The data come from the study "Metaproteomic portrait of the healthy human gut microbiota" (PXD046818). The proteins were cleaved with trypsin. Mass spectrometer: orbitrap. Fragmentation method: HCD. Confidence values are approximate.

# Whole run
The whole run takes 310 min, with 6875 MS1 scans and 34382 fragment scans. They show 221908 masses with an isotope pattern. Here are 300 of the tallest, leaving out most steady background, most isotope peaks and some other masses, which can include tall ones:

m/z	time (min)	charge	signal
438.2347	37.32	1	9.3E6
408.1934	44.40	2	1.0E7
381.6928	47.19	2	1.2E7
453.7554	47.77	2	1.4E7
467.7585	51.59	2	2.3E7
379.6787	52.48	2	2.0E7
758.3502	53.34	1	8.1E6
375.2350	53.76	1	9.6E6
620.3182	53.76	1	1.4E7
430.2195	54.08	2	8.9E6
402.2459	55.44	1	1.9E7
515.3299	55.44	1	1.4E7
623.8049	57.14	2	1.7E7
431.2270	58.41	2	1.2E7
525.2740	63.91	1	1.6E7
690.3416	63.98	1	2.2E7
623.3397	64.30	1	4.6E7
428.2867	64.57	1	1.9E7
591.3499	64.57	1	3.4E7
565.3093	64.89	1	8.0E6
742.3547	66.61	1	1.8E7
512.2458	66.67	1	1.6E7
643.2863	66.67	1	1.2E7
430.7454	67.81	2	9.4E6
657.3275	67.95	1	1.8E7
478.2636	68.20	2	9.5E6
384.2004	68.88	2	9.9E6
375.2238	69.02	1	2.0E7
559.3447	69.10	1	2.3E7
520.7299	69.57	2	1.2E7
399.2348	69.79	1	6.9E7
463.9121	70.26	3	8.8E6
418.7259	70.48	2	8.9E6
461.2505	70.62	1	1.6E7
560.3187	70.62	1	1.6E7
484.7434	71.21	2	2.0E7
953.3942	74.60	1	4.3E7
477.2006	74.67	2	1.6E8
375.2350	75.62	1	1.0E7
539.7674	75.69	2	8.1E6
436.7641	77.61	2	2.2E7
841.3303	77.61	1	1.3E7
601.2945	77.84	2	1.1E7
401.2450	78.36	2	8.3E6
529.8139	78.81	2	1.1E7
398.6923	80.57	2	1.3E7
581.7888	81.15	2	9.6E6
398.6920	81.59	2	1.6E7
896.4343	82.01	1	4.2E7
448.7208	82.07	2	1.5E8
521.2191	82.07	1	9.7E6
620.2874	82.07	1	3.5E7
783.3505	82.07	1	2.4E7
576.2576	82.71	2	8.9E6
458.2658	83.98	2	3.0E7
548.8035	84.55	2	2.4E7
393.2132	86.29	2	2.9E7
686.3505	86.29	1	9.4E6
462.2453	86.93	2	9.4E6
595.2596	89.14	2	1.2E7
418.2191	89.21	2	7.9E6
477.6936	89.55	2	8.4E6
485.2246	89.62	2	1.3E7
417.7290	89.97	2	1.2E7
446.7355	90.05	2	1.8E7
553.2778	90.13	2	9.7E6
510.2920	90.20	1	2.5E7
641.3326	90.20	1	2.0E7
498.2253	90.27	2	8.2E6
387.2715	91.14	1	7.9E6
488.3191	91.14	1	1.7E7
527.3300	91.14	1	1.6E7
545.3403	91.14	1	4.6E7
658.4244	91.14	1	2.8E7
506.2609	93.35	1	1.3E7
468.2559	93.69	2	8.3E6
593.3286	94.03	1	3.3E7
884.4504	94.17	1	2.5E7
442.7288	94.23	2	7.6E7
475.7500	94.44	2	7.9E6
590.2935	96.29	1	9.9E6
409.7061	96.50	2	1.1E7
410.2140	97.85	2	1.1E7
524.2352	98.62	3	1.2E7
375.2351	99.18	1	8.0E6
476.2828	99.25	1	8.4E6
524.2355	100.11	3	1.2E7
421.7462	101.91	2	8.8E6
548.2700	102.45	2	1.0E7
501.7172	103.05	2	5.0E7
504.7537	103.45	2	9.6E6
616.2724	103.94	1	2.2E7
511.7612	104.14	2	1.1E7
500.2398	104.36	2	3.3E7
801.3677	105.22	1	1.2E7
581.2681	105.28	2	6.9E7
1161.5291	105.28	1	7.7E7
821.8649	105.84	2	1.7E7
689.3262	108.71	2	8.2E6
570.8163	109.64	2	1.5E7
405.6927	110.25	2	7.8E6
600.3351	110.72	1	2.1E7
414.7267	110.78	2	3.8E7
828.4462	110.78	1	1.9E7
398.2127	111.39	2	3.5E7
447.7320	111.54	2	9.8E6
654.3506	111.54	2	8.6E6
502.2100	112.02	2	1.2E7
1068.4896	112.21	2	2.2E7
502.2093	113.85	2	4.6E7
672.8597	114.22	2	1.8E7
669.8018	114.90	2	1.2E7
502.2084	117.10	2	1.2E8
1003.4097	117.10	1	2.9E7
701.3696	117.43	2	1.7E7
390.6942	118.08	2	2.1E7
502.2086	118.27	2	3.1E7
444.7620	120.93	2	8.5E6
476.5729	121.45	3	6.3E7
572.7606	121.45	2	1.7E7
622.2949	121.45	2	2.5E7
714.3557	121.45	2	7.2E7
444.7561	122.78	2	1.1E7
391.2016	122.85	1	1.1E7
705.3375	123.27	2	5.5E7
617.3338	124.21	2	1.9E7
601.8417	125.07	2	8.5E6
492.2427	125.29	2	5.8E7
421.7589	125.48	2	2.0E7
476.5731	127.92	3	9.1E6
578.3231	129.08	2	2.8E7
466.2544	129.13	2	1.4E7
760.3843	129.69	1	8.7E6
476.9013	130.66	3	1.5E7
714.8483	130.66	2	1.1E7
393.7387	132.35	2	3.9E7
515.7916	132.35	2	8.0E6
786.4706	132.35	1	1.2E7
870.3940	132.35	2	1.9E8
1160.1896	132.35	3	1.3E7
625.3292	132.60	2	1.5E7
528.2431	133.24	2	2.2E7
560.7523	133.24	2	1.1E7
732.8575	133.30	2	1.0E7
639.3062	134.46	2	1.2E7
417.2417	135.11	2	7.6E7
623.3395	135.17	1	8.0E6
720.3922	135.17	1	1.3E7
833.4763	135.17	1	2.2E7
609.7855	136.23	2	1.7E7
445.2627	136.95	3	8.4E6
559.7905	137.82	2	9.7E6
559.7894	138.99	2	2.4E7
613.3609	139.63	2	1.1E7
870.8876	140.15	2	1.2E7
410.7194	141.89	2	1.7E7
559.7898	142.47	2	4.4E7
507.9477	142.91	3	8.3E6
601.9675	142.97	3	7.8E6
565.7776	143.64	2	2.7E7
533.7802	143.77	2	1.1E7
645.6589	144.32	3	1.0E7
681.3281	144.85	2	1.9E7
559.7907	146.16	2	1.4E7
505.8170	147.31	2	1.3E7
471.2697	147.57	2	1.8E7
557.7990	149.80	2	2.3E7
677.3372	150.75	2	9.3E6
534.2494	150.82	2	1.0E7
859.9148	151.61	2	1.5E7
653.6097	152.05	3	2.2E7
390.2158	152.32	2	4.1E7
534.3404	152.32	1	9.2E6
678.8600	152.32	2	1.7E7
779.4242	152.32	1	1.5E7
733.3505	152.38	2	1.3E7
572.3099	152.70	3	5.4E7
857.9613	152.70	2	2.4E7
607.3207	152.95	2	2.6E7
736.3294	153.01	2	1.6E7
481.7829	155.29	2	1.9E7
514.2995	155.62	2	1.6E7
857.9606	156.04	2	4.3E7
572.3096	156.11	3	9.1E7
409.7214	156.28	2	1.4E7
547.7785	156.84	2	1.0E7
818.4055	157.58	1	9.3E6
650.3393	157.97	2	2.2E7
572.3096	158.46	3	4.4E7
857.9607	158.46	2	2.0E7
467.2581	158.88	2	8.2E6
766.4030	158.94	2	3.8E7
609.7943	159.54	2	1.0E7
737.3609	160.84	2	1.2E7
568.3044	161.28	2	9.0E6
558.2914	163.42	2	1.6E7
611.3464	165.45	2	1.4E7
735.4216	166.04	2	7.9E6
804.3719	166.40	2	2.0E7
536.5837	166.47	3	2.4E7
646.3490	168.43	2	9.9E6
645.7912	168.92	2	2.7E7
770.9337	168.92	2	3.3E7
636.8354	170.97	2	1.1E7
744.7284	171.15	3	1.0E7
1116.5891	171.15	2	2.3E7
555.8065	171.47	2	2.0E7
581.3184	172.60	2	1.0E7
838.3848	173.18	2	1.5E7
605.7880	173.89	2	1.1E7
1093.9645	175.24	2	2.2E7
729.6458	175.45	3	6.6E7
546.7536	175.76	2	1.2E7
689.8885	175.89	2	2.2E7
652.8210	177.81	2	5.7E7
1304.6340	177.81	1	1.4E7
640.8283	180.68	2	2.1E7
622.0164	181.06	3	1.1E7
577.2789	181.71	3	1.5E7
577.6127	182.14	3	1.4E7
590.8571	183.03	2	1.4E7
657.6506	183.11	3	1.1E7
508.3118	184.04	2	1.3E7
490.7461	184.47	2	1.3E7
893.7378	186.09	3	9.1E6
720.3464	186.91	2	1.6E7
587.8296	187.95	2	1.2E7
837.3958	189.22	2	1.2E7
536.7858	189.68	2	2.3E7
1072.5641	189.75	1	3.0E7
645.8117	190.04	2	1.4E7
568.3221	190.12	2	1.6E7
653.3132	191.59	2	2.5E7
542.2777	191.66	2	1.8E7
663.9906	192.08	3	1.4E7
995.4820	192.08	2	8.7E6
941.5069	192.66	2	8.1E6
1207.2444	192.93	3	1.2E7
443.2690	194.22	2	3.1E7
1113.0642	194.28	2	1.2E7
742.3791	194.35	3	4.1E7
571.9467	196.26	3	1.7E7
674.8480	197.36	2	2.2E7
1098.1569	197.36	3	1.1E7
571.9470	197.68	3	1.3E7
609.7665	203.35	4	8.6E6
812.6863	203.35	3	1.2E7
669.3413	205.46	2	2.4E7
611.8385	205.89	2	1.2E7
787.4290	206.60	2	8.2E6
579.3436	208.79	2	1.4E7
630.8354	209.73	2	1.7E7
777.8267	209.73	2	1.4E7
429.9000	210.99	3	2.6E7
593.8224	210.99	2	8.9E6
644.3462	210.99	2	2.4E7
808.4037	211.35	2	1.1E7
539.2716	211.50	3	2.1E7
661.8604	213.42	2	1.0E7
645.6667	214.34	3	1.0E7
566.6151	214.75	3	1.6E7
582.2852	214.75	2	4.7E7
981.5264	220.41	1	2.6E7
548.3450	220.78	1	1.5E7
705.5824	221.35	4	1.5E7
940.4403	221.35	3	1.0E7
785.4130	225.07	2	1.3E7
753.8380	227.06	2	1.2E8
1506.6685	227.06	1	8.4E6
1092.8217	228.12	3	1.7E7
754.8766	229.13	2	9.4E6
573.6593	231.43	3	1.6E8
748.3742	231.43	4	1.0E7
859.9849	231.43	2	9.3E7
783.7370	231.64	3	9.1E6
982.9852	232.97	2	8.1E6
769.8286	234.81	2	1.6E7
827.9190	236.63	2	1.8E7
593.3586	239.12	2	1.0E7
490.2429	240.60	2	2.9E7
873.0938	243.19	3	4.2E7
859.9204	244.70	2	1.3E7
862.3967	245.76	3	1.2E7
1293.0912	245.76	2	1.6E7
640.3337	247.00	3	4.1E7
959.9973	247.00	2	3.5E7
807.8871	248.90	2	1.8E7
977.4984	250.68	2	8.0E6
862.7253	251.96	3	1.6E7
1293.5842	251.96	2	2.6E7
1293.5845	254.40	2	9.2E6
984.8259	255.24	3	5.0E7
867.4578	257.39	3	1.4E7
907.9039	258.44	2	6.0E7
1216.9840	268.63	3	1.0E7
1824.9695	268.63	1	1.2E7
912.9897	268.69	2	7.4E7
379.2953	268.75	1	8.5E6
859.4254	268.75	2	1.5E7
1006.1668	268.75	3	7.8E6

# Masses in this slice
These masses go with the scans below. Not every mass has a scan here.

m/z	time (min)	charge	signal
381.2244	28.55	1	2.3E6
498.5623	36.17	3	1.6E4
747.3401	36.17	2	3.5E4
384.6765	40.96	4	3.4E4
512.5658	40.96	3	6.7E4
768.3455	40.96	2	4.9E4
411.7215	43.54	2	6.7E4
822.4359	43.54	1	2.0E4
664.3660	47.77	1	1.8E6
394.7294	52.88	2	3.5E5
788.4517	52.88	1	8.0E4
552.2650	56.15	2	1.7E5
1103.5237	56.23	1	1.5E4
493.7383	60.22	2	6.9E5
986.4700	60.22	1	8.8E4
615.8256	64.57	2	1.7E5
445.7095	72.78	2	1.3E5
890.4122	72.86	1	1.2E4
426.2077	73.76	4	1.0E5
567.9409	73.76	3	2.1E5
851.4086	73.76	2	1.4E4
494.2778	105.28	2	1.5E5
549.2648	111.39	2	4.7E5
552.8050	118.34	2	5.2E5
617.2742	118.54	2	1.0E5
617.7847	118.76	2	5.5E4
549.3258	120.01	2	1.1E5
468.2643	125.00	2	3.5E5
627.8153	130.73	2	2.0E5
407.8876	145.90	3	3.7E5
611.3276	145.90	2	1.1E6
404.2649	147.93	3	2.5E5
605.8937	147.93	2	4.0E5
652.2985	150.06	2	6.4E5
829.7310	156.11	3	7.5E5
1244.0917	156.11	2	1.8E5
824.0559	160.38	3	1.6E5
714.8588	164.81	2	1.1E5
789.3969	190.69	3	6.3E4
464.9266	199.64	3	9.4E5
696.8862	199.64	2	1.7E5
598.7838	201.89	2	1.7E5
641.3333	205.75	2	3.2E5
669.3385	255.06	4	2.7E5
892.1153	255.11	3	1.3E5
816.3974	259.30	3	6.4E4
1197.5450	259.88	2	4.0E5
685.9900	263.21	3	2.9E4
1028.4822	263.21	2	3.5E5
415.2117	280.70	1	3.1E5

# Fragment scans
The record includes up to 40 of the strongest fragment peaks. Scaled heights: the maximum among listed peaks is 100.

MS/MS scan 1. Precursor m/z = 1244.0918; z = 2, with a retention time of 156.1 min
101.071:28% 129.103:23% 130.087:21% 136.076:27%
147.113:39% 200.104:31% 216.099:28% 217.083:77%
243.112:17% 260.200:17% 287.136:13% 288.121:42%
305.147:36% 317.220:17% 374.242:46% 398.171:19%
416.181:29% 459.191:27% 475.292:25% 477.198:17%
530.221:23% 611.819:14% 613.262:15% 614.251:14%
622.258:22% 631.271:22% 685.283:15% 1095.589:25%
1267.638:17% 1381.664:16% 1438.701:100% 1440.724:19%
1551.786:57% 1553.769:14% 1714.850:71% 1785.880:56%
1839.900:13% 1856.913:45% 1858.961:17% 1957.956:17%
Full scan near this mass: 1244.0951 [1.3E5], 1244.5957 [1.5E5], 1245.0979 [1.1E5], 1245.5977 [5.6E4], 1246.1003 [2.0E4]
Putative peptide: TDAQNTAAYIGNGDRAETYTGGLK, 99%
What each peak is:
101.071 imm. Q
129.103 y1-18
130.087 y1-17
136.076 imm. Y
147.113 y1
200.104 int. AQ
216.099 int. NT
217.083 b2
243.112 int. QN
260.200 y2
287.136 int. NTA
288.121 b3
317.220 y3
374.242 y4
398.171 b4-18
416.181 b4
475.292 y5
530.221 b5
613.262 b6-18
614.251 b6-17
631.271 b6
685.283 b7-17
1095.589 y10
1267.638 y12
1381.664 y13
1438.701 y14
1551.786 y15
1714.850 y16
1785.880 y17
1839.900 y18-17
1856.913 y18
1957.956 y19

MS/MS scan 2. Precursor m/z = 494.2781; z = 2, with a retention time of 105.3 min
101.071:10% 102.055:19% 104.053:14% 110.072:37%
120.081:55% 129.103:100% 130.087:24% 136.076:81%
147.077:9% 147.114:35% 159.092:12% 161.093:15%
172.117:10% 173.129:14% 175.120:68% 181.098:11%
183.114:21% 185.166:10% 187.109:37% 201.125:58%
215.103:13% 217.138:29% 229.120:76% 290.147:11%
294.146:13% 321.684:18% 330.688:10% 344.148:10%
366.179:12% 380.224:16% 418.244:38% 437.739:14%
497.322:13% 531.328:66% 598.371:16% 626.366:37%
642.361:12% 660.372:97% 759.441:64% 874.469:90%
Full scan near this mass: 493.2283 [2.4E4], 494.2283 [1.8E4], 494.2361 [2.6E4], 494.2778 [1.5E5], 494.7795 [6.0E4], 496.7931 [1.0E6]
Putative peptide: LDVEIKDR, 99%
What each peak is:
102.055 imm. E
175.120 y1
187.109 int. DV-28
201.125 a2
215.103 int. DV
229.120 b2
290.147 y2
321.684 y5-18^2
330.688 y5^2
344.148 int. DVE
380.224 y6^2
418.244 y3
437.739 y7^2
531.328 y4
642.361 y5-18
660.372 y5
759.441 y6
874.469 y7

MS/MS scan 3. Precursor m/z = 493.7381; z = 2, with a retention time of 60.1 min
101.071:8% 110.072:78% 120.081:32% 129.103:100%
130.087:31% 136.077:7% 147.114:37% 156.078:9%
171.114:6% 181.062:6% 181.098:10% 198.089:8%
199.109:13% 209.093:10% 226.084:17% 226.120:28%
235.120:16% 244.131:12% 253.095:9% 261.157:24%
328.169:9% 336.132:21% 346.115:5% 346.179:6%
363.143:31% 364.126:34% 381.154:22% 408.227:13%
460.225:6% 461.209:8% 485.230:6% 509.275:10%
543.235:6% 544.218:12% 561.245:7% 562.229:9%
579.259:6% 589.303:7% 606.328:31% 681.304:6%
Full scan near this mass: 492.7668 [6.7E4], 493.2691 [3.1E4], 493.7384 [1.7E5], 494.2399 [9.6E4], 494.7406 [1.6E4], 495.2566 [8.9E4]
Putative peptide: QDHPTFNK, 99%
What each peak is:
101.071 a1
110.072 imm. H
120.081 imm. F
129.103 y1-18
130.087 y1-17
147.114 y1
171.114 int. PT-28
181.098 int. PT-18
199.109 int. PT
226.084 b2-18
235.120 int. HP
244.131 y2-17
253.095 int. DH
261.157 y2
328.169 int. PTF-18
346.179 int. PTF
363.143 b3-18
364.126 b3-17
381.154 b3
408.227 y3
460.225 int. PTFN
485.230 precursor-17^2
509.275 y4
561.245 b5-18
562.229 b5-17
579.259 b5
589.303 y5-17
606.328 y5

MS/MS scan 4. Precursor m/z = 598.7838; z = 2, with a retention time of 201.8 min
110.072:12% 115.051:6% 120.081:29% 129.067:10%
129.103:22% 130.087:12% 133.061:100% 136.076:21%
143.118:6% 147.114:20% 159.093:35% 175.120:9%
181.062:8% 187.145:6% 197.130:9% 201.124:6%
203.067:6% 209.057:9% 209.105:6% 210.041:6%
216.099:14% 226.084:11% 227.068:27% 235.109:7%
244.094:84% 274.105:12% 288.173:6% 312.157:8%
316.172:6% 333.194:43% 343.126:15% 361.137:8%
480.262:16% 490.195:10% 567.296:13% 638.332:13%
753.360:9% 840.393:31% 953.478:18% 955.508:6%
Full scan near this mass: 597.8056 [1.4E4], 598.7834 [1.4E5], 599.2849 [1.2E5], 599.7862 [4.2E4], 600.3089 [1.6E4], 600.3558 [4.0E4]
Putative peptide: unknown

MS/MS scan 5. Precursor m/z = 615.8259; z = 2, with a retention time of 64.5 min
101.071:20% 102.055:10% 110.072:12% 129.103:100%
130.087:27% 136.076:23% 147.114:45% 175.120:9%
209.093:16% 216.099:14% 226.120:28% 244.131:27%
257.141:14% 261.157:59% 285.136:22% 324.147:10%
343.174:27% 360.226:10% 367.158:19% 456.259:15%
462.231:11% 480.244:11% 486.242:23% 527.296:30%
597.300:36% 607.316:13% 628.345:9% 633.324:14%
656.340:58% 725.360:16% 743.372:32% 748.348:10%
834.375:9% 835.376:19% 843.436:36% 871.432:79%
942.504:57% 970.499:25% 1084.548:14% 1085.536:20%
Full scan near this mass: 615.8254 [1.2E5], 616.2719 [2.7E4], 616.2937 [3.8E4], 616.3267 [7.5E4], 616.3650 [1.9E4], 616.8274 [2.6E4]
Putative peptide: RADIAESQVNK, 99%
What each peak is:
101.071 imm. Q
102.055 imm. E
129.103 y1-18
130.087 y1-17
147.114 y1
216.099 int. SQ
244.131 y2-17
261.157 y2
343.174 b3
360.226 y3
456.259 b4
527.296 b5
607.316 precursor-17^2
628.345 a6
656.340 b6
725.360 b7-18
743.372 b7
843.436 a8
871.432 b8
942.504 a9
970.499 b9
1084.548 b10

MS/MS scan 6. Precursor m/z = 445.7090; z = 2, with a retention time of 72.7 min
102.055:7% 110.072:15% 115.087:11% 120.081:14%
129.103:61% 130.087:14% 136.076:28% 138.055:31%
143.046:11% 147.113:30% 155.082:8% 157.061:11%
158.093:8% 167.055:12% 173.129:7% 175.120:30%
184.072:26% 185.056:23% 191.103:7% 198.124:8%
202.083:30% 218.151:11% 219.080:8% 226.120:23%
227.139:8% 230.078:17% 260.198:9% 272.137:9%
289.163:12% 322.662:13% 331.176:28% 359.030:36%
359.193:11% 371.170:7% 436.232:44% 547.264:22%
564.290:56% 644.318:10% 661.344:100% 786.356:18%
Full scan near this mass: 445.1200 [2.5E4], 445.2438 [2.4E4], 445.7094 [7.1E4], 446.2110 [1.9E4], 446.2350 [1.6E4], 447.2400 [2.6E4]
Putative peptide: NDPQFNR, 99%
What each peak is:
120.081 imm. F
158.093 y1-17
175.120 y1
198.124 int. PQ-28
202.083 a2
226.120 int. PQ
230.078 b2
272.137 y2-17
289.163 y2
322.662 y5-17^2
331.176 y5^2
436.232 y3
547.264 y4-17
564.290 y4
644.318 y5-17
661.344 y5

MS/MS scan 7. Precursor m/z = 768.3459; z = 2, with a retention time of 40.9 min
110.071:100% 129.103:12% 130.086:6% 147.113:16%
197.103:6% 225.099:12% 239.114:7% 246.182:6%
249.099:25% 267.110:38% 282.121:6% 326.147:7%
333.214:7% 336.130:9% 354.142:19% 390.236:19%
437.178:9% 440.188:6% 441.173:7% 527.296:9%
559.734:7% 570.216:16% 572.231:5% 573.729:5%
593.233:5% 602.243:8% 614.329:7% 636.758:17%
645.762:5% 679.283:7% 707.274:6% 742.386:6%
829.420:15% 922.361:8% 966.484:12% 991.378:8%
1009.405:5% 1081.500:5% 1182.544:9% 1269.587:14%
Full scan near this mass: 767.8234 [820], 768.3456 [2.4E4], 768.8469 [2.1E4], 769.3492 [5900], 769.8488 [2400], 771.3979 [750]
Putative peptide: [Acetyl]-SHSTDHSGASHGSVK, 99%
What each peak is:
110.071 imm. H
129.103 y1-18
130.086 y1-17
147.113 y1
197.103 int. HS-28
225.099 int. HS
239.114 a2
246.182 y2
249.099 b2-18
267.110 b2
282.121 int. HSG
326.147 a3
333.214 y3
336.130 b3-18
354.142 b3
390.236 y4
437.178 b4-18
441.173 int. HSTD
527.296 y5
570.216 b5
573.729 b11^2
593.233 b12-18^2
602.243 b12^2
614.329 y6
636.758 b13-18^2
645.762 b13^2
679.283 a6
707.274 b6
742.386 y8
829.420 y9
922.361 b9
966.484 y10
991.378 b10-18
1009.405 b10
1081.500 y11
1182.544 y12
1269.587 y13

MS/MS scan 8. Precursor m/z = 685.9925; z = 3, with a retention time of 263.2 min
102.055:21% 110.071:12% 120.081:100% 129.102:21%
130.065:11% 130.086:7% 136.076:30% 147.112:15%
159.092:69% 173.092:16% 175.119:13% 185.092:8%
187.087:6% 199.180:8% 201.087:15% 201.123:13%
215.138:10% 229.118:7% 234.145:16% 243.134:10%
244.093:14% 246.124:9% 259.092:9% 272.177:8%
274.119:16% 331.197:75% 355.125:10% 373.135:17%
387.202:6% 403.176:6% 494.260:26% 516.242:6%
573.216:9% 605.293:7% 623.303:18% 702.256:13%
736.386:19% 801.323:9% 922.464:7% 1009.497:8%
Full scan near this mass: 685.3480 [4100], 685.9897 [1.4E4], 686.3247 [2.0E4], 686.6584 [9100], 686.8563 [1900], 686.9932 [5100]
Putative peptide: AEENEEVVFSWIEYPSK, 99%
What each peak is:
102.055 imm. E
120.081 imm. F
129.102 y1-18
130.086 y1-17
136.076 imm. Y
147.112 y1
159.092 imm. W
173.092 a2
185.092 int. PS
201.087 b2
201.123 int. EV-28
215.138 int. IE-28
229.118 int. EV
234.145 y2
243.134 int. IE
244.093 int. EN
246.124 int. SW-28
259.092 int. EE
274.119 int. SW
331.197 y3
355.125 int. EEN-18
373.135 int. EEN
387.202 int. SWI
494.260 y4
516.242 int. SWIE
573.216 b5
605.293 y5-18
623.303 y5
702.256 b6
736.386 y6
801.323 b7
922.464 y7
1009.497 y8

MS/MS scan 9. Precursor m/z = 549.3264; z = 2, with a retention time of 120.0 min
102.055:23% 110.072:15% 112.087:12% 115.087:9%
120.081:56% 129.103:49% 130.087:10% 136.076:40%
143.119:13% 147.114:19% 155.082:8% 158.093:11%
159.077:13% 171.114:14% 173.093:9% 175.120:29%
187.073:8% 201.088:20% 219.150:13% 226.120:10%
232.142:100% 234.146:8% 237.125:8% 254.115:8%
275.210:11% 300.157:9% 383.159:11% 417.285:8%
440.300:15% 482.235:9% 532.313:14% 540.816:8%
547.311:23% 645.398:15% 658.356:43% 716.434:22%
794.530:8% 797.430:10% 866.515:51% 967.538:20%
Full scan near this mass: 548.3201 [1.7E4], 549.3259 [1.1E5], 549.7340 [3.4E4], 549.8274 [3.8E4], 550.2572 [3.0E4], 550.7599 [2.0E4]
Putative peptide: IGIRPTIDGR, 90%
What each peak is:
112.087 imm. R-17
143.119 a2
158.093 y1-17
171.114 b2
175.120 y1
232.142 y2
440.300 b4
540.816 precursor-17^2
658.356 y6
797.430 y7-17
866.515 b8
967.538 y9-17

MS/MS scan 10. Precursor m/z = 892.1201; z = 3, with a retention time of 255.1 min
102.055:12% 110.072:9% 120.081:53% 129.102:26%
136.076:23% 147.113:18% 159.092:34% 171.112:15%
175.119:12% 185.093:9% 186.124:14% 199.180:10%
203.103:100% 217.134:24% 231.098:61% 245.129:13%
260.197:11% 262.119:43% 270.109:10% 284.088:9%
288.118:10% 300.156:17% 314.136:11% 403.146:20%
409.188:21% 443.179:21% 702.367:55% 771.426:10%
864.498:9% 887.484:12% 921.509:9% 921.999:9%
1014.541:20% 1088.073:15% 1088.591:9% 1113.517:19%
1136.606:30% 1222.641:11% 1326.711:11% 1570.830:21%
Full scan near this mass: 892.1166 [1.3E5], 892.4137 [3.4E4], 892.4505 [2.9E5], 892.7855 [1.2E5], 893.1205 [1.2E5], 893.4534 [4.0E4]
Putative peptide: TEGDPFWDTIRDQILGKPSEEIK, 90%
What each peak is:
102.055 imm. E
120.081 imm. F
129.102 y1-18
147.113 y1
159.092 imm. W
171.112 int. LG
185.093 int. PS
186.124 int. GK
203.103 a2
217.134 int. PF-28
231.098 b2
245.129 int. PF
260.197 y2
270.109 b3-18
288.118 b3
314.136 int. PSE
403.146 b4
443.179 int. PSEE
702.367 y6
887.484 y8
921.509 y16^2
1014.541 y17^2
1088.073 y18^2
1136.606 y19^2

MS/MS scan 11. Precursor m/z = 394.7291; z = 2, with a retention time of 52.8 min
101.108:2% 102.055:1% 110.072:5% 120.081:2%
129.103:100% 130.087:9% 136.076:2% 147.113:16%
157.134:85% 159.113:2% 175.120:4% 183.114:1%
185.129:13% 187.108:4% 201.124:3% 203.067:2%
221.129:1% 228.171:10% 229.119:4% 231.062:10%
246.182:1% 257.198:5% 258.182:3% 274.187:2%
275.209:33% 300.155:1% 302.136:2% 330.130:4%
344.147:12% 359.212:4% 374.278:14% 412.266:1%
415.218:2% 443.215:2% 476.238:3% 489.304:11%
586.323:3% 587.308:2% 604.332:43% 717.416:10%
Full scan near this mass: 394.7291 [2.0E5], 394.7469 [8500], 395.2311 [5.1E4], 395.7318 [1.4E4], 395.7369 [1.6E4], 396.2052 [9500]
Putative peptide: ALDDVKK, 99%
What each peak is:
101.108 imm. K
129.103 y1-18
130.087 y1-17
147.113 y1
157.134 a2
185.129 b2
201.124 int. LD-28
203.067 int. DD-28
228.171 int. VK
229.119 int. LD
231.062 int. DD
257.198 y2-18
258.182 y2-17
275.209 y2
300.155 b3
330.130 int. DDV
344.147 int. LDD
359.212 y6^2
374.278 y3
443.215 int. LDDV
489.304 y4
586.323 y5-18
587.308 y5-17
604.332 y5
717.416 y6

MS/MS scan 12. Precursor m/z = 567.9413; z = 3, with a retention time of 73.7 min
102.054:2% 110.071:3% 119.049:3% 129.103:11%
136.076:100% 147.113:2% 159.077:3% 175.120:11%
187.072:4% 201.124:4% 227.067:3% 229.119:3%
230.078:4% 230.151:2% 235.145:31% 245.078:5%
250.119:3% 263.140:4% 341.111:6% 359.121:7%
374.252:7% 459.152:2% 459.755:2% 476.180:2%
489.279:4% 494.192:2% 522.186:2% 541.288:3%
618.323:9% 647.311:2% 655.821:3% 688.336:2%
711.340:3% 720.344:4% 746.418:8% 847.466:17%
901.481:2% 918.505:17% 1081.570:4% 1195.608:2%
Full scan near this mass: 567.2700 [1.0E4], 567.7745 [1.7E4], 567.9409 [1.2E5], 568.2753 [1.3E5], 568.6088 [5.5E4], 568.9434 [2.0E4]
Putative peptide: YVEDNYATKEDAKR, 99%
What each peak is:
102.054 imm. E
136.076 imm. Y
159.077 int. DA-28
175.120 y1
187.072 int. DA
201.124 int. VE-28
227.067 int. ED-18
229.119 int. VE
230.078 int. DN
230.151 int. TK
235.145 a2
245.078 int. ED
263.140 b2
341.111 int. EDN-18
359.121 int. EDN
374.252 y3
459.755 y8^2
489.279 y4
522.186 int. EDNY
541.288 y9^2
618.323 y5
647.311 y11-17^2
655.821 y11^2
711.340 y12-18^2
720.344 y12^2
746.418 y6
847.466 y7
901.481 y8-17
918.505 y8
1081.570 y9
1195.608 y10

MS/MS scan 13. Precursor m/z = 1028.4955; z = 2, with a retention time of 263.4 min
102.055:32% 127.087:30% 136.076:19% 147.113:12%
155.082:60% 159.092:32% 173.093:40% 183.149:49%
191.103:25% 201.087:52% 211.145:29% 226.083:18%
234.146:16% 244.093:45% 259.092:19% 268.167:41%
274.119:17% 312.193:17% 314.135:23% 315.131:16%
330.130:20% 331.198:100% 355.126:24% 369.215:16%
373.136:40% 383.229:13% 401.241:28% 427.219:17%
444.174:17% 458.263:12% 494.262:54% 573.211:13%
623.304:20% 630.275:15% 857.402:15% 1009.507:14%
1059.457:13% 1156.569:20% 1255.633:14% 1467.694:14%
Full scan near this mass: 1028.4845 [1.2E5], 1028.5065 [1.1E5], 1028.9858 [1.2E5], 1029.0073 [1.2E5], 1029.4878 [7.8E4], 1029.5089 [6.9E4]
The same neutral mass as scan 8, in a different charge state and at about the same time. Shared peaks include scan 8's b2, b5, y1, y2, y3, y4, y5 and y8.
Putative peptide: AEENEEVVFSWIEYPSK, 90%
What each peak is:
102.055 imm. E
136.076 imm. Y
147.113 y1
159.092 imm. W
173.093 a2
201.087 b2
226.083 int. EN-18
234.146 y2
244.093 int. EN
259.092 int. EE
274.119 int. SW
330.130 b3
331.198 y3
355.126 int. EEN-18
373.136 int. EEN
444.174 b4
494.262 y4
573.211 b5
623.304 y5
1009.507 y8
1156.569 y9
1255.633 y10

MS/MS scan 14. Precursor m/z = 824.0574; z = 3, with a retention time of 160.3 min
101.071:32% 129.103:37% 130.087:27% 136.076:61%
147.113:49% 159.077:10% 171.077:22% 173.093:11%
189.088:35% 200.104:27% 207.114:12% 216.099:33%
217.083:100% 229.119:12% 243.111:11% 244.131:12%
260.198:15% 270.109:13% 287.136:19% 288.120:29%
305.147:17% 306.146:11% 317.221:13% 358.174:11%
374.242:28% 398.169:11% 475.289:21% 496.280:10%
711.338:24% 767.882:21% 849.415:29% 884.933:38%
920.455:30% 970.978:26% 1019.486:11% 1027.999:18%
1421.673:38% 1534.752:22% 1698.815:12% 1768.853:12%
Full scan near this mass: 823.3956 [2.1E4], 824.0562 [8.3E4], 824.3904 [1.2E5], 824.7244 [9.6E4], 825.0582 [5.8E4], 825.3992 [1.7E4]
Against scan 1, the neutral mass is about 17.02 Da lighter. The peaks in common include scan 1's b2, b3, y1, y2, y3, y4 and y5. Moved by the same mass: scan 1's y14 to 1421.673, y15 to 1534.752, y17 to 1768.853.
Putative peptide: TDAQNTAAYIGN[Ammonia-loss]GDRAETYTGGLK, 65%
What each peak is:
101.071 imm. Q
129.103 y1-18
130.087 y1-17
136.076 imm. Y
147.113 y1
159.077 int. TG
173.093 int. TA
189.088 a2
200.104 int. AQ
216.099 int. NT
217.083 b2
243.111 int. QN
244.131 int. TAA
260.198 y2
270.109 b3-18
287.136 int. NTA
288.120 b3
306.146 int. AAY
317.221 y3
358.174 int. NTAA
374.242 y4
398.169 b4-18
475.289 y5
711.338 y14^2
767.882 y15^2
849.415 y16^2
884.933 y17^2
920.455 y18^2
970.978 y19^2
1019.486 y20-17^2
1027.999 y20^2
1421.673 y14
1534.752 y15
1768.853 y17

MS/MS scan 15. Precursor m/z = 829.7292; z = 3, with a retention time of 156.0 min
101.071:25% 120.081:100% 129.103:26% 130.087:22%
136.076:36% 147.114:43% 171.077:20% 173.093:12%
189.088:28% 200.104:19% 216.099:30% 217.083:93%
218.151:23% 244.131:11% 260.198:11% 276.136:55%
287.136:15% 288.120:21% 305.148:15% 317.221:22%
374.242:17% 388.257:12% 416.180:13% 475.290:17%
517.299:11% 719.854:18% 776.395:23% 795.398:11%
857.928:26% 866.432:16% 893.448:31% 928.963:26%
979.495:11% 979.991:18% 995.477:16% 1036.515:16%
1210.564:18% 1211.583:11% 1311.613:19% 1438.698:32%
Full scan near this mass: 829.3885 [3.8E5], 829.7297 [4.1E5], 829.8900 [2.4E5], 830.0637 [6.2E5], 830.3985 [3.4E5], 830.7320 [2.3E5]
Same neutral mass as scan 1, in a different charge state and at about the same time. Recurring here: scan 1's b3, b4, y1, y2, y3, y4, y5 and y14.
Putative peptide: TDAQNTAAYIGNGDRAETYTGGLK, 99%
What each peak is:
101.071 imm. Q
129.103 y1-18
130.087 y1-17
136.076 imm. Y
147.114 y1
173.093 int. TA
189.088 a2
200.104 int. AQ
216.099 int. NT
217.083 b2
244.131 int. TAA
260.198 y2
287.136 int. NTA
288.120 b3
317.221 y3
374.242 y4
416.180 b4
475.290 y5
719.854 y14^2
776.395 y15^2
857.928 y16^2
893.448 y17^2
928.963 y18^2
979.495 y19^2
979.991 y19^2 iso1
1036.515 y20^2
1438.698 y14

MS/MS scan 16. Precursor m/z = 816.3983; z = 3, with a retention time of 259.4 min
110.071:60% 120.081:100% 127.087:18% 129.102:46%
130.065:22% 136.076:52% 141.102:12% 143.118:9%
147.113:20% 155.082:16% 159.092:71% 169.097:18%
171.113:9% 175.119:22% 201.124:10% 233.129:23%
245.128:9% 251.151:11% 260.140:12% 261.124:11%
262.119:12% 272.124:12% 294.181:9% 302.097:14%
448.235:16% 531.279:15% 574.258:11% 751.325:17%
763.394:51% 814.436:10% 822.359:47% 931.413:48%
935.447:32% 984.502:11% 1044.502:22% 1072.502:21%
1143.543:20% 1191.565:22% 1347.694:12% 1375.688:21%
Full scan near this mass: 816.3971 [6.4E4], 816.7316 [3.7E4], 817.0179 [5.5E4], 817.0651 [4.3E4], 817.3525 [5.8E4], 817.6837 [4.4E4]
Putative peptide: RNSTDLEDIFIAHIAGMDAMAR, 99%
What each peak is:
110.071 imm. H
120.081 imm. F
175.119 y1
251.151 int. HI
448.235 y4
574.258 b5
751.325 y7
822.359 y8
931.413 b8
935.447 y9
1044.502 b9
1072.502 y10
1143.543 y11
1191.565 b10
1347.694 a12
1375.688 b12

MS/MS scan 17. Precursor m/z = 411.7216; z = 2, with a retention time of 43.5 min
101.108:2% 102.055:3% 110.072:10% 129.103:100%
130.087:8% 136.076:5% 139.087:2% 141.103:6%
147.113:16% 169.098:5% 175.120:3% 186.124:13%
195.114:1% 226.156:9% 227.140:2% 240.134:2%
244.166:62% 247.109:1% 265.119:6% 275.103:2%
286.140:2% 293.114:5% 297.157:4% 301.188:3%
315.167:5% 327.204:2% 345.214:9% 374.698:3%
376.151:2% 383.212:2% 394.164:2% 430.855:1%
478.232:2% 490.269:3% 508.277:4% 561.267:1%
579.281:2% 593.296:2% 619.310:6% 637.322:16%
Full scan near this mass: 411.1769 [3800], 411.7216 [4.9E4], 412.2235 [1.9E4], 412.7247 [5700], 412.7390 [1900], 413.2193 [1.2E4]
Putative peptide: GKEYTPK, 99%
What each peak is:
101.108 imm. K
102.055 imm. E
129.103 y1-18
130.087 y1-17
136.076 imm. Y
147.113 y1
169.098 b2-17
186.124 b2
226.156 y2-18
227.140 y2-17
244.166 y2
247.109 int. YT-18
265.119 int. YT
275.103 int. EY-18
293.114 int. EY
297.157 b3-18
315.167 b3
327.204 y3-18
345.214 y3
374.698 y6-17^2
376.151 int. EYT-18
383.212 y6^2
394.164 int. EYT
478.232 b4
490.269 y4-18
508.277 y4
561.267 b5-18
579.281 b5
619.310 y5-18
637.322 y5

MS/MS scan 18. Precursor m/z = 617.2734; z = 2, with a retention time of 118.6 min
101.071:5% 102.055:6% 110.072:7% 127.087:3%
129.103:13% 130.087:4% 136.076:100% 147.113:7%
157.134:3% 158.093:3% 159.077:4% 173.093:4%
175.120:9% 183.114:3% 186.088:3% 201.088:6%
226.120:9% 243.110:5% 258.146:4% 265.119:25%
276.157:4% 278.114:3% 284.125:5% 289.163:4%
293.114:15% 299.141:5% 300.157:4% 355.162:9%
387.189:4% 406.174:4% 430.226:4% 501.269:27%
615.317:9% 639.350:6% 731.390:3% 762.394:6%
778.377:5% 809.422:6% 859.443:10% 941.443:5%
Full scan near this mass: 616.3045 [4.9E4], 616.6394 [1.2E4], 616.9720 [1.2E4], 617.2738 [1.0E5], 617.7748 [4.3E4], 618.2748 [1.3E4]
Putative peptide: YEYYNPQEK, 99%
What each peak is:
101.071 imm. Q
102.055 imm. E
129.103 y1-18
130.087 y1-17
136.076 imm. Y
147.113 y1
226.120 int. PQ
258.146 y2-18
265.119 a2
276.157 y2
278.114 int. YN
293.114 b2
355.162 int. PQE
387.189 y3-17
501.269 y4
615.317 y5
778.377 y6
941.443 y7

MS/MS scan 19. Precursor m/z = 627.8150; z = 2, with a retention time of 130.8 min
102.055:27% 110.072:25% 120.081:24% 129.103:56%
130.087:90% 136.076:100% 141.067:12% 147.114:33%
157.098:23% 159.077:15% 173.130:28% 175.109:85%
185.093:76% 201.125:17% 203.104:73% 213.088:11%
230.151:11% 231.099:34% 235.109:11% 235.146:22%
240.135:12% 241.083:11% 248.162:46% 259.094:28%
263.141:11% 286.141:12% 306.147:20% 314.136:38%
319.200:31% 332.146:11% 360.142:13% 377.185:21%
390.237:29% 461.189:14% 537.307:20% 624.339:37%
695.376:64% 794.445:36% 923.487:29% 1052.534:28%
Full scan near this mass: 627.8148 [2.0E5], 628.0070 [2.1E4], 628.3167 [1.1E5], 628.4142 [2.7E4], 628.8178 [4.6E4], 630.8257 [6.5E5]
Putative peptide: TTEEVASFAATK, 99%
What each peak is:
102.055 imm. E
120.081 imm. F
129.103 y1-18
130.087 y1-17
141.067 int. AS-18
147.114 y1
159.077 int. AS
175.109 a2
185.093 b2-18
203.104 b2
213.088 int. TE-18
230.151 y2-18
231.099 int. TE
235.109 int. SF
241.083 int. EE-18
248.162 y2
259.094 int. EE
306.147 int. ASF
314.136 b3-18
319.200 y3
332.146 b3
360.142 int. TEE
377.185 int. ASFA
390.237 y4
461.189 b4
537.307 y5
624.339 y6
695.376 y7
794.445 y8
923.487 y9
1052.534 y10

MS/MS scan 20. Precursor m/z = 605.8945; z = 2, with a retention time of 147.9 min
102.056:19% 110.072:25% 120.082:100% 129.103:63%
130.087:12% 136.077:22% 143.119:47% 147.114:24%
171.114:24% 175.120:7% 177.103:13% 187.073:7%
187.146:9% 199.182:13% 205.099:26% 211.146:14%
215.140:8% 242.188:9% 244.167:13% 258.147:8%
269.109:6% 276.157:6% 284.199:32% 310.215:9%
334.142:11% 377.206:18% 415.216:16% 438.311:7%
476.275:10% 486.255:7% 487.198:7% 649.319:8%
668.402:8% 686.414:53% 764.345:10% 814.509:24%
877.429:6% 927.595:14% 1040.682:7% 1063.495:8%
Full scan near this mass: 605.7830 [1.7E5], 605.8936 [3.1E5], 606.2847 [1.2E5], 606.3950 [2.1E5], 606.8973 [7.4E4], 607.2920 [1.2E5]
Putative peptide: GIIIKPLVTEK, 99%
What each peak is:
102.056 imm. E
129.103 y1-18
130.087 y1-17
143.119 a2
147.114 y1
171.114 b2
258.147 y2-18
276.157 y2
284.199 b3
310.215 int. PLV
377.206 y3
438.311 int. KPLV
476.275 y4
668.402 y6-18
686.414 y6
814.509 y7
927.595 y8
1040.682 y9

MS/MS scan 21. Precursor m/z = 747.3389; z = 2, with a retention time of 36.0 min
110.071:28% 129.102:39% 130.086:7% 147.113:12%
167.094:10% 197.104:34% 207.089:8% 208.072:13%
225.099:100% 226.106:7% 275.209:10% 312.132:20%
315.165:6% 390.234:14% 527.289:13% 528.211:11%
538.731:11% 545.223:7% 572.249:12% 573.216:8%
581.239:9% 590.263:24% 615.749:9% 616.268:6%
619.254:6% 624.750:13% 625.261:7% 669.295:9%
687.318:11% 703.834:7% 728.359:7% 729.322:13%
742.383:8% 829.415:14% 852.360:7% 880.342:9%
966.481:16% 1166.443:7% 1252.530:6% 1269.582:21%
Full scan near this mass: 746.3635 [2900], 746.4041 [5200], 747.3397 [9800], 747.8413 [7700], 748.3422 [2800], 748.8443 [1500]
Compared with scan 7, this peptide measures about 42.01 Da lighter. Shared peaks include scan 7's y1, y4, y5, y8, y9, y10 and y13. Moved by the same mass, divided by the ion's charge: that scan's b2 to 225.099, b3 to 312.132, b5 to 528.211, b9 to 880.342, b12^2 to 581.239.
Putative peptide: SHSTDHSGASHGSVK, 99%
What each peak is:
110.071 imm. H
129.102 y1-18
130.086 y1-17
147.113 y1
197.104 a2
207.089 b2-18
225.099 b2
312.132 b3
390.234 y4
527.289 y5
528.211 b5
581.239 b12^2
615.749 b13-18^2
624.750 b13^2
703.834 y14^2
742.383 y8
829.415 y9
852.360 a9
880.342 b9
966.481 y10
1269.582 y13

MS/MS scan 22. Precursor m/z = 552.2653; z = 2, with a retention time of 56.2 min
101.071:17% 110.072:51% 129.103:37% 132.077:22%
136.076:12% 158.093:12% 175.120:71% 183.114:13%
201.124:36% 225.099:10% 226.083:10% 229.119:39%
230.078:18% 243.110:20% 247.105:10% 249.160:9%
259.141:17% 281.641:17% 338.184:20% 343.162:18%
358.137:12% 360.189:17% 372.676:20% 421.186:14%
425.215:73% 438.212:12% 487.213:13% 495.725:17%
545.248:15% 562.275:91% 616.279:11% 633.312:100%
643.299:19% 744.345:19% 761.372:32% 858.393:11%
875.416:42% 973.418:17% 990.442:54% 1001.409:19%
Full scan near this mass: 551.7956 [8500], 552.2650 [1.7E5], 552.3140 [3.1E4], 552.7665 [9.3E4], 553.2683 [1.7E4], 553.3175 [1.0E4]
Putative peptide: LDNQAHSYR, 99%
What each peak is:
101.071 imm. Q
110.072 imm. H
136.076 imm. Y
158.093 y1-17
175.120 y1
201.124 a2
225.099 int. HS
229.119 b2
230.078 int. DN
243.110 int. NQ
281.641 y4^2
338.184 y2
343.162 b3
358.137 int. DNQ
372.676 y6-17^2
425.215 y3
438.212 y7^2
487.213 y8-17^2
495.725 y8^2
545.248 y4-17
562.275 y4
633.312 y5
744.345 y6-17
761.372 y6
858.393 y7-17
875.416 y7
973.418 y8-17
990.442 y8

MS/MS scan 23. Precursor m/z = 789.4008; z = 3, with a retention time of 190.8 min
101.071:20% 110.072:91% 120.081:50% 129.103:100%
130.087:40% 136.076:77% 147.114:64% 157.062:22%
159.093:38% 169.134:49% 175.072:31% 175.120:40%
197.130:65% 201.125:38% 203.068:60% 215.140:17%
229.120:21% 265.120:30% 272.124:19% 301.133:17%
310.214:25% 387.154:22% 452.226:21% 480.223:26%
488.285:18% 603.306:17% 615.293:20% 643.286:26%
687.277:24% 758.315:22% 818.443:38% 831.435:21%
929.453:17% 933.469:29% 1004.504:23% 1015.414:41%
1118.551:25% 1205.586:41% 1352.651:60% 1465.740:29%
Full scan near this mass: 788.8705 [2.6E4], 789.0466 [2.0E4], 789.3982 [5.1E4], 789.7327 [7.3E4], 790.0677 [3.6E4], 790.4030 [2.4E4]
Putative peptide: DGVDYHAAADLTGQANHLGVTIK, 90%
What each peak is:
101.071 imm. Q
110.072 imm. H
129.103 y1-18
130.087 y1-17
136.076 imm. Y
147.114 y1
272.124 b3
387.154 b4
687.277 b6
758.315 b7
1015.414 b10

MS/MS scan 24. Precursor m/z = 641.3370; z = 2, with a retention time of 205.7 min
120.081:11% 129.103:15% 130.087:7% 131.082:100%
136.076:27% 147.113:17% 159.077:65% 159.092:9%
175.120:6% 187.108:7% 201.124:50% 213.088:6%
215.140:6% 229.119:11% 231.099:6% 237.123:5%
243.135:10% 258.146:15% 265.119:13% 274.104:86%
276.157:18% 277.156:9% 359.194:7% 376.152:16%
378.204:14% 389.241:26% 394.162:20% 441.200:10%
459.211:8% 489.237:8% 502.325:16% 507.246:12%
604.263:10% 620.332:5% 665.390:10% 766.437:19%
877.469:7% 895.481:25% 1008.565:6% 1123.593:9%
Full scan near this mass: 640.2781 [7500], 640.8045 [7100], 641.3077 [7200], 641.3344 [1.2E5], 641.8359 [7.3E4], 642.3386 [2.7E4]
Putative peptide: SADIETYLLEK, 99%
What each peak is:
129.103 y1-18
130.087 y1-17
131.082 a2
136.076 imm. Y
147.113 y1
159.077 b2
201.124 int. DI-28
213.088 int. ET-18
215.140 int. IE-28
229.119 int. DI
231.099 int. ET
237.123 int. TY-28
243.135 int. IE
258.146 y2-18
265.119 int. TY
274.104 b3
276.157 y2
277.156 int. YL
376.152 int. ETY-18
378.204 int. TYL
389.241 y3
394.162 int. ETY
459.211 int. DIET
502.325 y4
507.246 int. IETY
665.390 y5
766.437 y6
877.469 y7-18
895.481 y7
1008.565 y8
1123.593 y9

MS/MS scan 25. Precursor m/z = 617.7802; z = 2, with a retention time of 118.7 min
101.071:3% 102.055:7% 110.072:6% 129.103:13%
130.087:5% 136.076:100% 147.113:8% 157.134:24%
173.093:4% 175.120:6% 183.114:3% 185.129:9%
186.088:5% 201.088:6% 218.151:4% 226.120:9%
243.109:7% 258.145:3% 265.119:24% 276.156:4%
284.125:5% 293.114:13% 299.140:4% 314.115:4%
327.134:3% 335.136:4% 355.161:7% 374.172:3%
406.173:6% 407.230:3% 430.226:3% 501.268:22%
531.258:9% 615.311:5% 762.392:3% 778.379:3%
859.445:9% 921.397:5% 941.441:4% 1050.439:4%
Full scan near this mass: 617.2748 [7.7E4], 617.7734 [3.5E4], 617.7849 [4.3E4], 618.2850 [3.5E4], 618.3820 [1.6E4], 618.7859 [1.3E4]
Putative peptide: YEYYNPQEK selected as M+1, 99%
What each peak is:
101.071 imm. Q
102.055 imm. E
129.103 y1-18
130.087 y1-17
136.076 imm. Y
147.113 y1
226.120 int. PQ
258.145 y2-18
265.119 a2
276.156 y2
293.114 b2
299.140 int. YY-28
327.134 int. YY
355.161 int. PQE
501.268 y4
615.311 y5
778.379 y6
941.441 y7

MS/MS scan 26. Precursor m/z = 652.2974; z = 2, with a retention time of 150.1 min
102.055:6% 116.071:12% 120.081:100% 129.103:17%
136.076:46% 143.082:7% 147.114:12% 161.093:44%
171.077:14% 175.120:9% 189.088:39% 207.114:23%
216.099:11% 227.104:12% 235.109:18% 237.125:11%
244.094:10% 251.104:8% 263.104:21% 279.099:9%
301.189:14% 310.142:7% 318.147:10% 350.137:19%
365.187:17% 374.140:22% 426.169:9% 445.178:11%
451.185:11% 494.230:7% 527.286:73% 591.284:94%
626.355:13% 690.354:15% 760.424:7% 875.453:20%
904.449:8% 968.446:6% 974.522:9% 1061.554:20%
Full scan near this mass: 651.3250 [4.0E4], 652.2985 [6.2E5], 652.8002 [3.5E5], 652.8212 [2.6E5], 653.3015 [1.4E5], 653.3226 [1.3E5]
Putative peptide: TSFDYVPEM[Oxidation]AK, 99%
What each peak is:
102.055 imm. E
120.081 imm. F
129.103 y1-18
136.076 imm. Y
147.114 y1
161.093 a2
171.077 b2-18
189.088 b2
207.114 int. SF-28
227.104 int. PE
235.109 int. SF
251.104 int. DY-28
263.104 int. FD
279.099 int. DY
301.189 y3-64
318.147 b3-18
350.137 int. SFD
365.187 y3
374.140 int. PEM[Oxidation]
426.169 int. FDY
445.178 int. PEM[Oxidation]A
451.185 b4
494.230 y4
527.286 y5-64
591.284 y5
626.355 y6-64
690.354 y6
904.449 y8-64
968.446 y8

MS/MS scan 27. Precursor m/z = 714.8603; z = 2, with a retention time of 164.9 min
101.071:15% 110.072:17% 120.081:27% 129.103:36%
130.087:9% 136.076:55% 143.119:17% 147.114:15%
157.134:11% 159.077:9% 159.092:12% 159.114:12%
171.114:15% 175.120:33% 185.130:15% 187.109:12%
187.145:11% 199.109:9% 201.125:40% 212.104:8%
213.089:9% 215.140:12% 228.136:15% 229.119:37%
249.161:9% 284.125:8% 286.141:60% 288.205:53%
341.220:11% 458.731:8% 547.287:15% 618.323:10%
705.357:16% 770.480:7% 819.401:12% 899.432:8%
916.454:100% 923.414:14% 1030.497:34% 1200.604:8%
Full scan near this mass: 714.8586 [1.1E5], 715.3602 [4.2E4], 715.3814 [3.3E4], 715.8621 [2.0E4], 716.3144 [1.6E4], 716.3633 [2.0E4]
Putative peptide: DLGLNPNSAGSDIR, 99%
What each peak is:
143.119 int. LG-28
159.077 int. SA
171.114 int. LG
175.120 y1
201.125 a2
212.104 int. NP
228.136 int. LN
229.119 b2
286.141 b3
288.205 y2
458.731 y9^2
547.287 y5
618.323 y6
705.357 y7
819.401 y8
899.432 y9-17
916.454 y9
1030.497 y10
1200.604 y12

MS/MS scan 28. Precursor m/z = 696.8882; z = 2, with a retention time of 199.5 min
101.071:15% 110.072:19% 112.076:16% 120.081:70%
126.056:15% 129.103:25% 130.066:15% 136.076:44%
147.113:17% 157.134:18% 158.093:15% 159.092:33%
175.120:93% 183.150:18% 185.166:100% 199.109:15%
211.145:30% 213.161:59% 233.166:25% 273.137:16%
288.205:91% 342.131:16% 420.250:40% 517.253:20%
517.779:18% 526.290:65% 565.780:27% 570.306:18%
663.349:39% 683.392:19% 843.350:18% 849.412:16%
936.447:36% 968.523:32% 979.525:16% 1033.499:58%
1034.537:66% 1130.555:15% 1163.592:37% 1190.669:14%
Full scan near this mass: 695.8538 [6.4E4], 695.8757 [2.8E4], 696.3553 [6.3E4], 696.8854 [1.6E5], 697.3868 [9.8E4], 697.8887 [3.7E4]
Putative peptide: LVEPDRIFTFR, 99%
What each peak is:
120.081 imm. F
158.093 y1-17
175.120 y1
185.166 a2
213.161 b2
342.131 int. EPD
420.250 y6^2
517.779 y8-17^2
526.290 y8^2
570.306 y4
683.392 y5
1163.592 y9-17

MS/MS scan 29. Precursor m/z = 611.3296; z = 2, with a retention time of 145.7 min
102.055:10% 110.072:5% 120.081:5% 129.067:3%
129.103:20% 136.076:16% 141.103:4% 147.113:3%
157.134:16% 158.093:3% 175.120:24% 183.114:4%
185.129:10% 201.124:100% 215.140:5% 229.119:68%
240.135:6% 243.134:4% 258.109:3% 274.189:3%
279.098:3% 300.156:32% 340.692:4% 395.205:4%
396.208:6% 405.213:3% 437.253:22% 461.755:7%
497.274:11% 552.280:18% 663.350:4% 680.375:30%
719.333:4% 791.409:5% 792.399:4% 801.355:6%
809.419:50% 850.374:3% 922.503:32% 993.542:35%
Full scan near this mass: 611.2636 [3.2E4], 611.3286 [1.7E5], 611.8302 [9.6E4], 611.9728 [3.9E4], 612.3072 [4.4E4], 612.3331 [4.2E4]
Putative peptide: DLALEKDYVR, 99%
What each peak is:
102.055 imm. E
136.076 imm. Y
157.134 int. LA-28
158.093 y1-17
175.120 y1
185.129 int. LA
201.124 a2
215.140 int. LE-28
229.119 b2
243.134 int. LE
274.189 y2
279.098 int. DY
300.156 b3
340.692 y5^2
396.208 y6-18^2
405.213 y6^2
437.253 y3
461.755 y7^2
497.274 y8^2
552.280 y4
663.350 y5-17
680.375 y5
791.409 y6-18
792.399 y6-17
809.419 y6
922.503 y7
993.542 y8

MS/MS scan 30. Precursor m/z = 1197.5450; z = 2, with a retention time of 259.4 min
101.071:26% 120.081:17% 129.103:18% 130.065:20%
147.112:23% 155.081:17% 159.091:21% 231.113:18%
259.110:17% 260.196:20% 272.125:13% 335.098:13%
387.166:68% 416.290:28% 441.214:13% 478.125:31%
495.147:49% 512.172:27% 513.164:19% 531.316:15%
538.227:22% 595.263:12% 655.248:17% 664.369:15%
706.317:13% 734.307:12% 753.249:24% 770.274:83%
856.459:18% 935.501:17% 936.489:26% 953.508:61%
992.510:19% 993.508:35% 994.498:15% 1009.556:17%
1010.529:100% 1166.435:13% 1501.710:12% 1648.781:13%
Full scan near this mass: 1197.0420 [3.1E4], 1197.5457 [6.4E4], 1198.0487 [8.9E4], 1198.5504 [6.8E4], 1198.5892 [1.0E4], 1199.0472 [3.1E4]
Putative peptide: no reliable match

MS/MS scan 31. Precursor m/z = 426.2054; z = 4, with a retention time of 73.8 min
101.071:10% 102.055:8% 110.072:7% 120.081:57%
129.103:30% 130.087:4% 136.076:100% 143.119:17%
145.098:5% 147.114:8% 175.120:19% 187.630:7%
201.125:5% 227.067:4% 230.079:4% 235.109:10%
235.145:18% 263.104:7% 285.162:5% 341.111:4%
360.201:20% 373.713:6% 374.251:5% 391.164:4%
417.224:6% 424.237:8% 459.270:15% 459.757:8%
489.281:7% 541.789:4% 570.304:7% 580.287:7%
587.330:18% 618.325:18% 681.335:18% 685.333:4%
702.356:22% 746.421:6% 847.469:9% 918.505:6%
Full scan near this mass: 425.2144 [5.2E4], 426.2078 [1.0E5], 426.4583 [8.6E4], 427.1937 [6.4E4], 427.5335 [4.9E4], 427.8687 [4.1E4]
Same neutral mass as scan 12, at another charge and at about the same time. Shared peaks include that scan's y1, y3, y4, y5, y6, y7, y8 and y8^2.
Putative peptide: YVEDNYATKEDAKR, 99%
What each peak is:
102.055 imm. E
136.076 imm. Y
175.120 y1
187.630 y3^2
230.079 int. DN
235.109 int. YA
235.145 a2
373.713 y6^2
374.251 y3
424.237 y7^2
459.757 y8^2
489.281 y4
618.325 y5
746.421 y6
847.469 y7
918.505 y8

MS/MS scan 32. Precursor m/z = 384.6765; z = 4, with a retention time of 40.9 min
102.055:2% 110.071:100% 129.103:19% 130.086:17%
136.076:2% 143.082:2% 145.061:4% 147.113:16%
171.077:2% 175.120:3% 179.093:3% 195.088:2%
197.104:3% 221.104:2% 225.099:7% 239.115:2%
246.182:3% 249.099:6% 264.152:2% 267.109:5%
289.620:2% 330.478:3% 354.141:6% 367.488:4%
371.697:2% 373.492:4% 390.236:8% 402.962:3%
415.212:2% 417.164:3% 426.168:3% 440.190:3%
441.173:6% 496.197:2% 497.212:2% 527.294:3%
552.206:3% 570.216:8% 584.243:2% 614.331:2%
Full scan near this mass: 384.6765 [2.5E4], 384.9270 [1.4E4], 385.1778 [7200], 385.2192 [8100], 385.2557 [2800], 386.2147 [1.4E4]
Same neutral mass as scan 7, at another charge and at about the same time. Shared peaks include that scan's b2, b3, b5, y1, y2, y4, y5 and y6.
Putative peptide: [Acetyl]-SHSTDHSGASHGSVK, 99%
What each peak is:
102.055 a1
110.071 imm. H
129.103 y1-18
130.086 y1-17
145.061 int. SG
147.113 y1
195.088 int. HG
197.104 int. HS-28
225.099 int. HS
239.115 a2
246.182 y2
249.099 b2-18
264.152 y5^2
267.109 b2
354.141 b3
371.697 y8^2
390.236 y4
415.212 y9^2
417.164 b8-18^2
426.168 b8^2
441.173 int. HSTD
496.197 b10-18^2
527.294 y5
552.206 b5-18
570.216 b5
614.331 y6

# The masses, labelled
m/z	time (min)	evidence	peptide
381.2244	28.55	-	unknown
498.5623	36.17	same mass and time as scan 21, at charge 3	SHSTDHSGASHGSVK
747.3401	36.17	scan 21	SHSTDHSGASHGSVK
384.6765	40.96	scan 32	[Acetyl]-SHSTDHSGASHGSVK
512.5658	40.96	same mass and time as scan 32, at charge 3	[Acetyl]-SHSTDHSGASHGSVK
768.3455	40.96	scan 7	[Acetyl]-SHSTDHSGASHGSVK
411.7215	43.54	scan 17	GKEYTPK
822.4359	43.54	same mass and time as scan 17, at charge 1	GKEYTPK
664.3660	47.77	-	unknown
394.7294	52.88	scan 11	ALDDVKK
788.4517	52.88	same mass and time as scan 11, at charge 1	ALDDVKK
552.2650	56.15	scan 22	LDNQAHSYR
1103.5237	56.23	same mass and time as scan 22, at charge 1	LDNQAHSYR
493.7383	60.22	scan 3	QDHPTFNK
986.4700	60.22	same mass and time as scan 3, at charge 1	QDHPTFNK
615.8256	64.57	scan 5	RADIAESQVNK
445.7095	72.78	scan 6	NDPQFNR
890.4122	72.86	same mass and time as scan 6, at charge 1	NDPQFNR
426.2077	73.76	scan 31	YVEDNYATKEDAKR
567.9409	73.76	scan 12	YVEDNYATKEDAKR
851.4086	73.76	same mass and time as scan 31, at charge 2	YVEDNYATKEDAKR
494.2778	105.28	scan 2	LDVEIKDR
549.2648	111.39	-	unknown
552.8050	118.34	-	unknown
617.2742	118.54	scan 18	YEYYNPQEK
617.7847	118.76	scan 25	YEYYNPQEK selected as M+1
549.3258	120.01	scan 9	IGIRPTIDGR
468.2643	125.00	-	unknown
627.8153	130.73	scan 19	TTEEVASFAATK
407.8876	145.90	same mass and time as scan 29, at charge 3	DLALEKDYVR
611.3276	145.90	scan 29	DLALEKDYVR
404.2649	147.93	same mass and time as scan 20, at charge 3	GIIIKPLVTEK
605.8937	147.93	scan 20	GIIIKPLVTEK
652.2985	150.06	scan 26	TSFDYVPEM[Oxidation]AK
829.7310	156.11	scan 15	TDAQNTAAYIGNGDRAETYTGGLK
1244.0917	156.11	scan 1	TDAQNTAAYIGNGDRAETYTGGLK
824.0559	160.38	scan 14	TDAQNTAAYIGN[Ammonia-loss]GDRAETYTGGLK (uncertain)
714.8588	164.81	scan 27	DLGLNPNSAGSDIR
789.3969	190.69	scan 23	DGVDYHAAADLTGQANHLGVTIK
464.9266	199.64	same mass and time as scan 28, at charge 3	LVEPDRIFTFR
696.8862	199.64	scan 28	LVEPDRIFTFR
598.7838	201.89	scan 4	unknown
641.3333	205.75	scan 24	SADIETYLLEK
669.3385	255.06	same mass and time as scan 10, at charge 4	TEGDPFWDTIRDQILGKPSEEIK
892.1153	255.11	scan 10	TEGDPFWDTIRDQILGKPSEEIK
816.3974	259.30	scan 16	RNSTDLEDIFIAHIAGMDAMAR
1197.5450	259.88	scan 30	unknown
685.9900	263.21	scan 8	AEENEEVVFSWIEYPSK
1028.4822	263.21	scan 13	AEENEEVVFSWIEYPSK
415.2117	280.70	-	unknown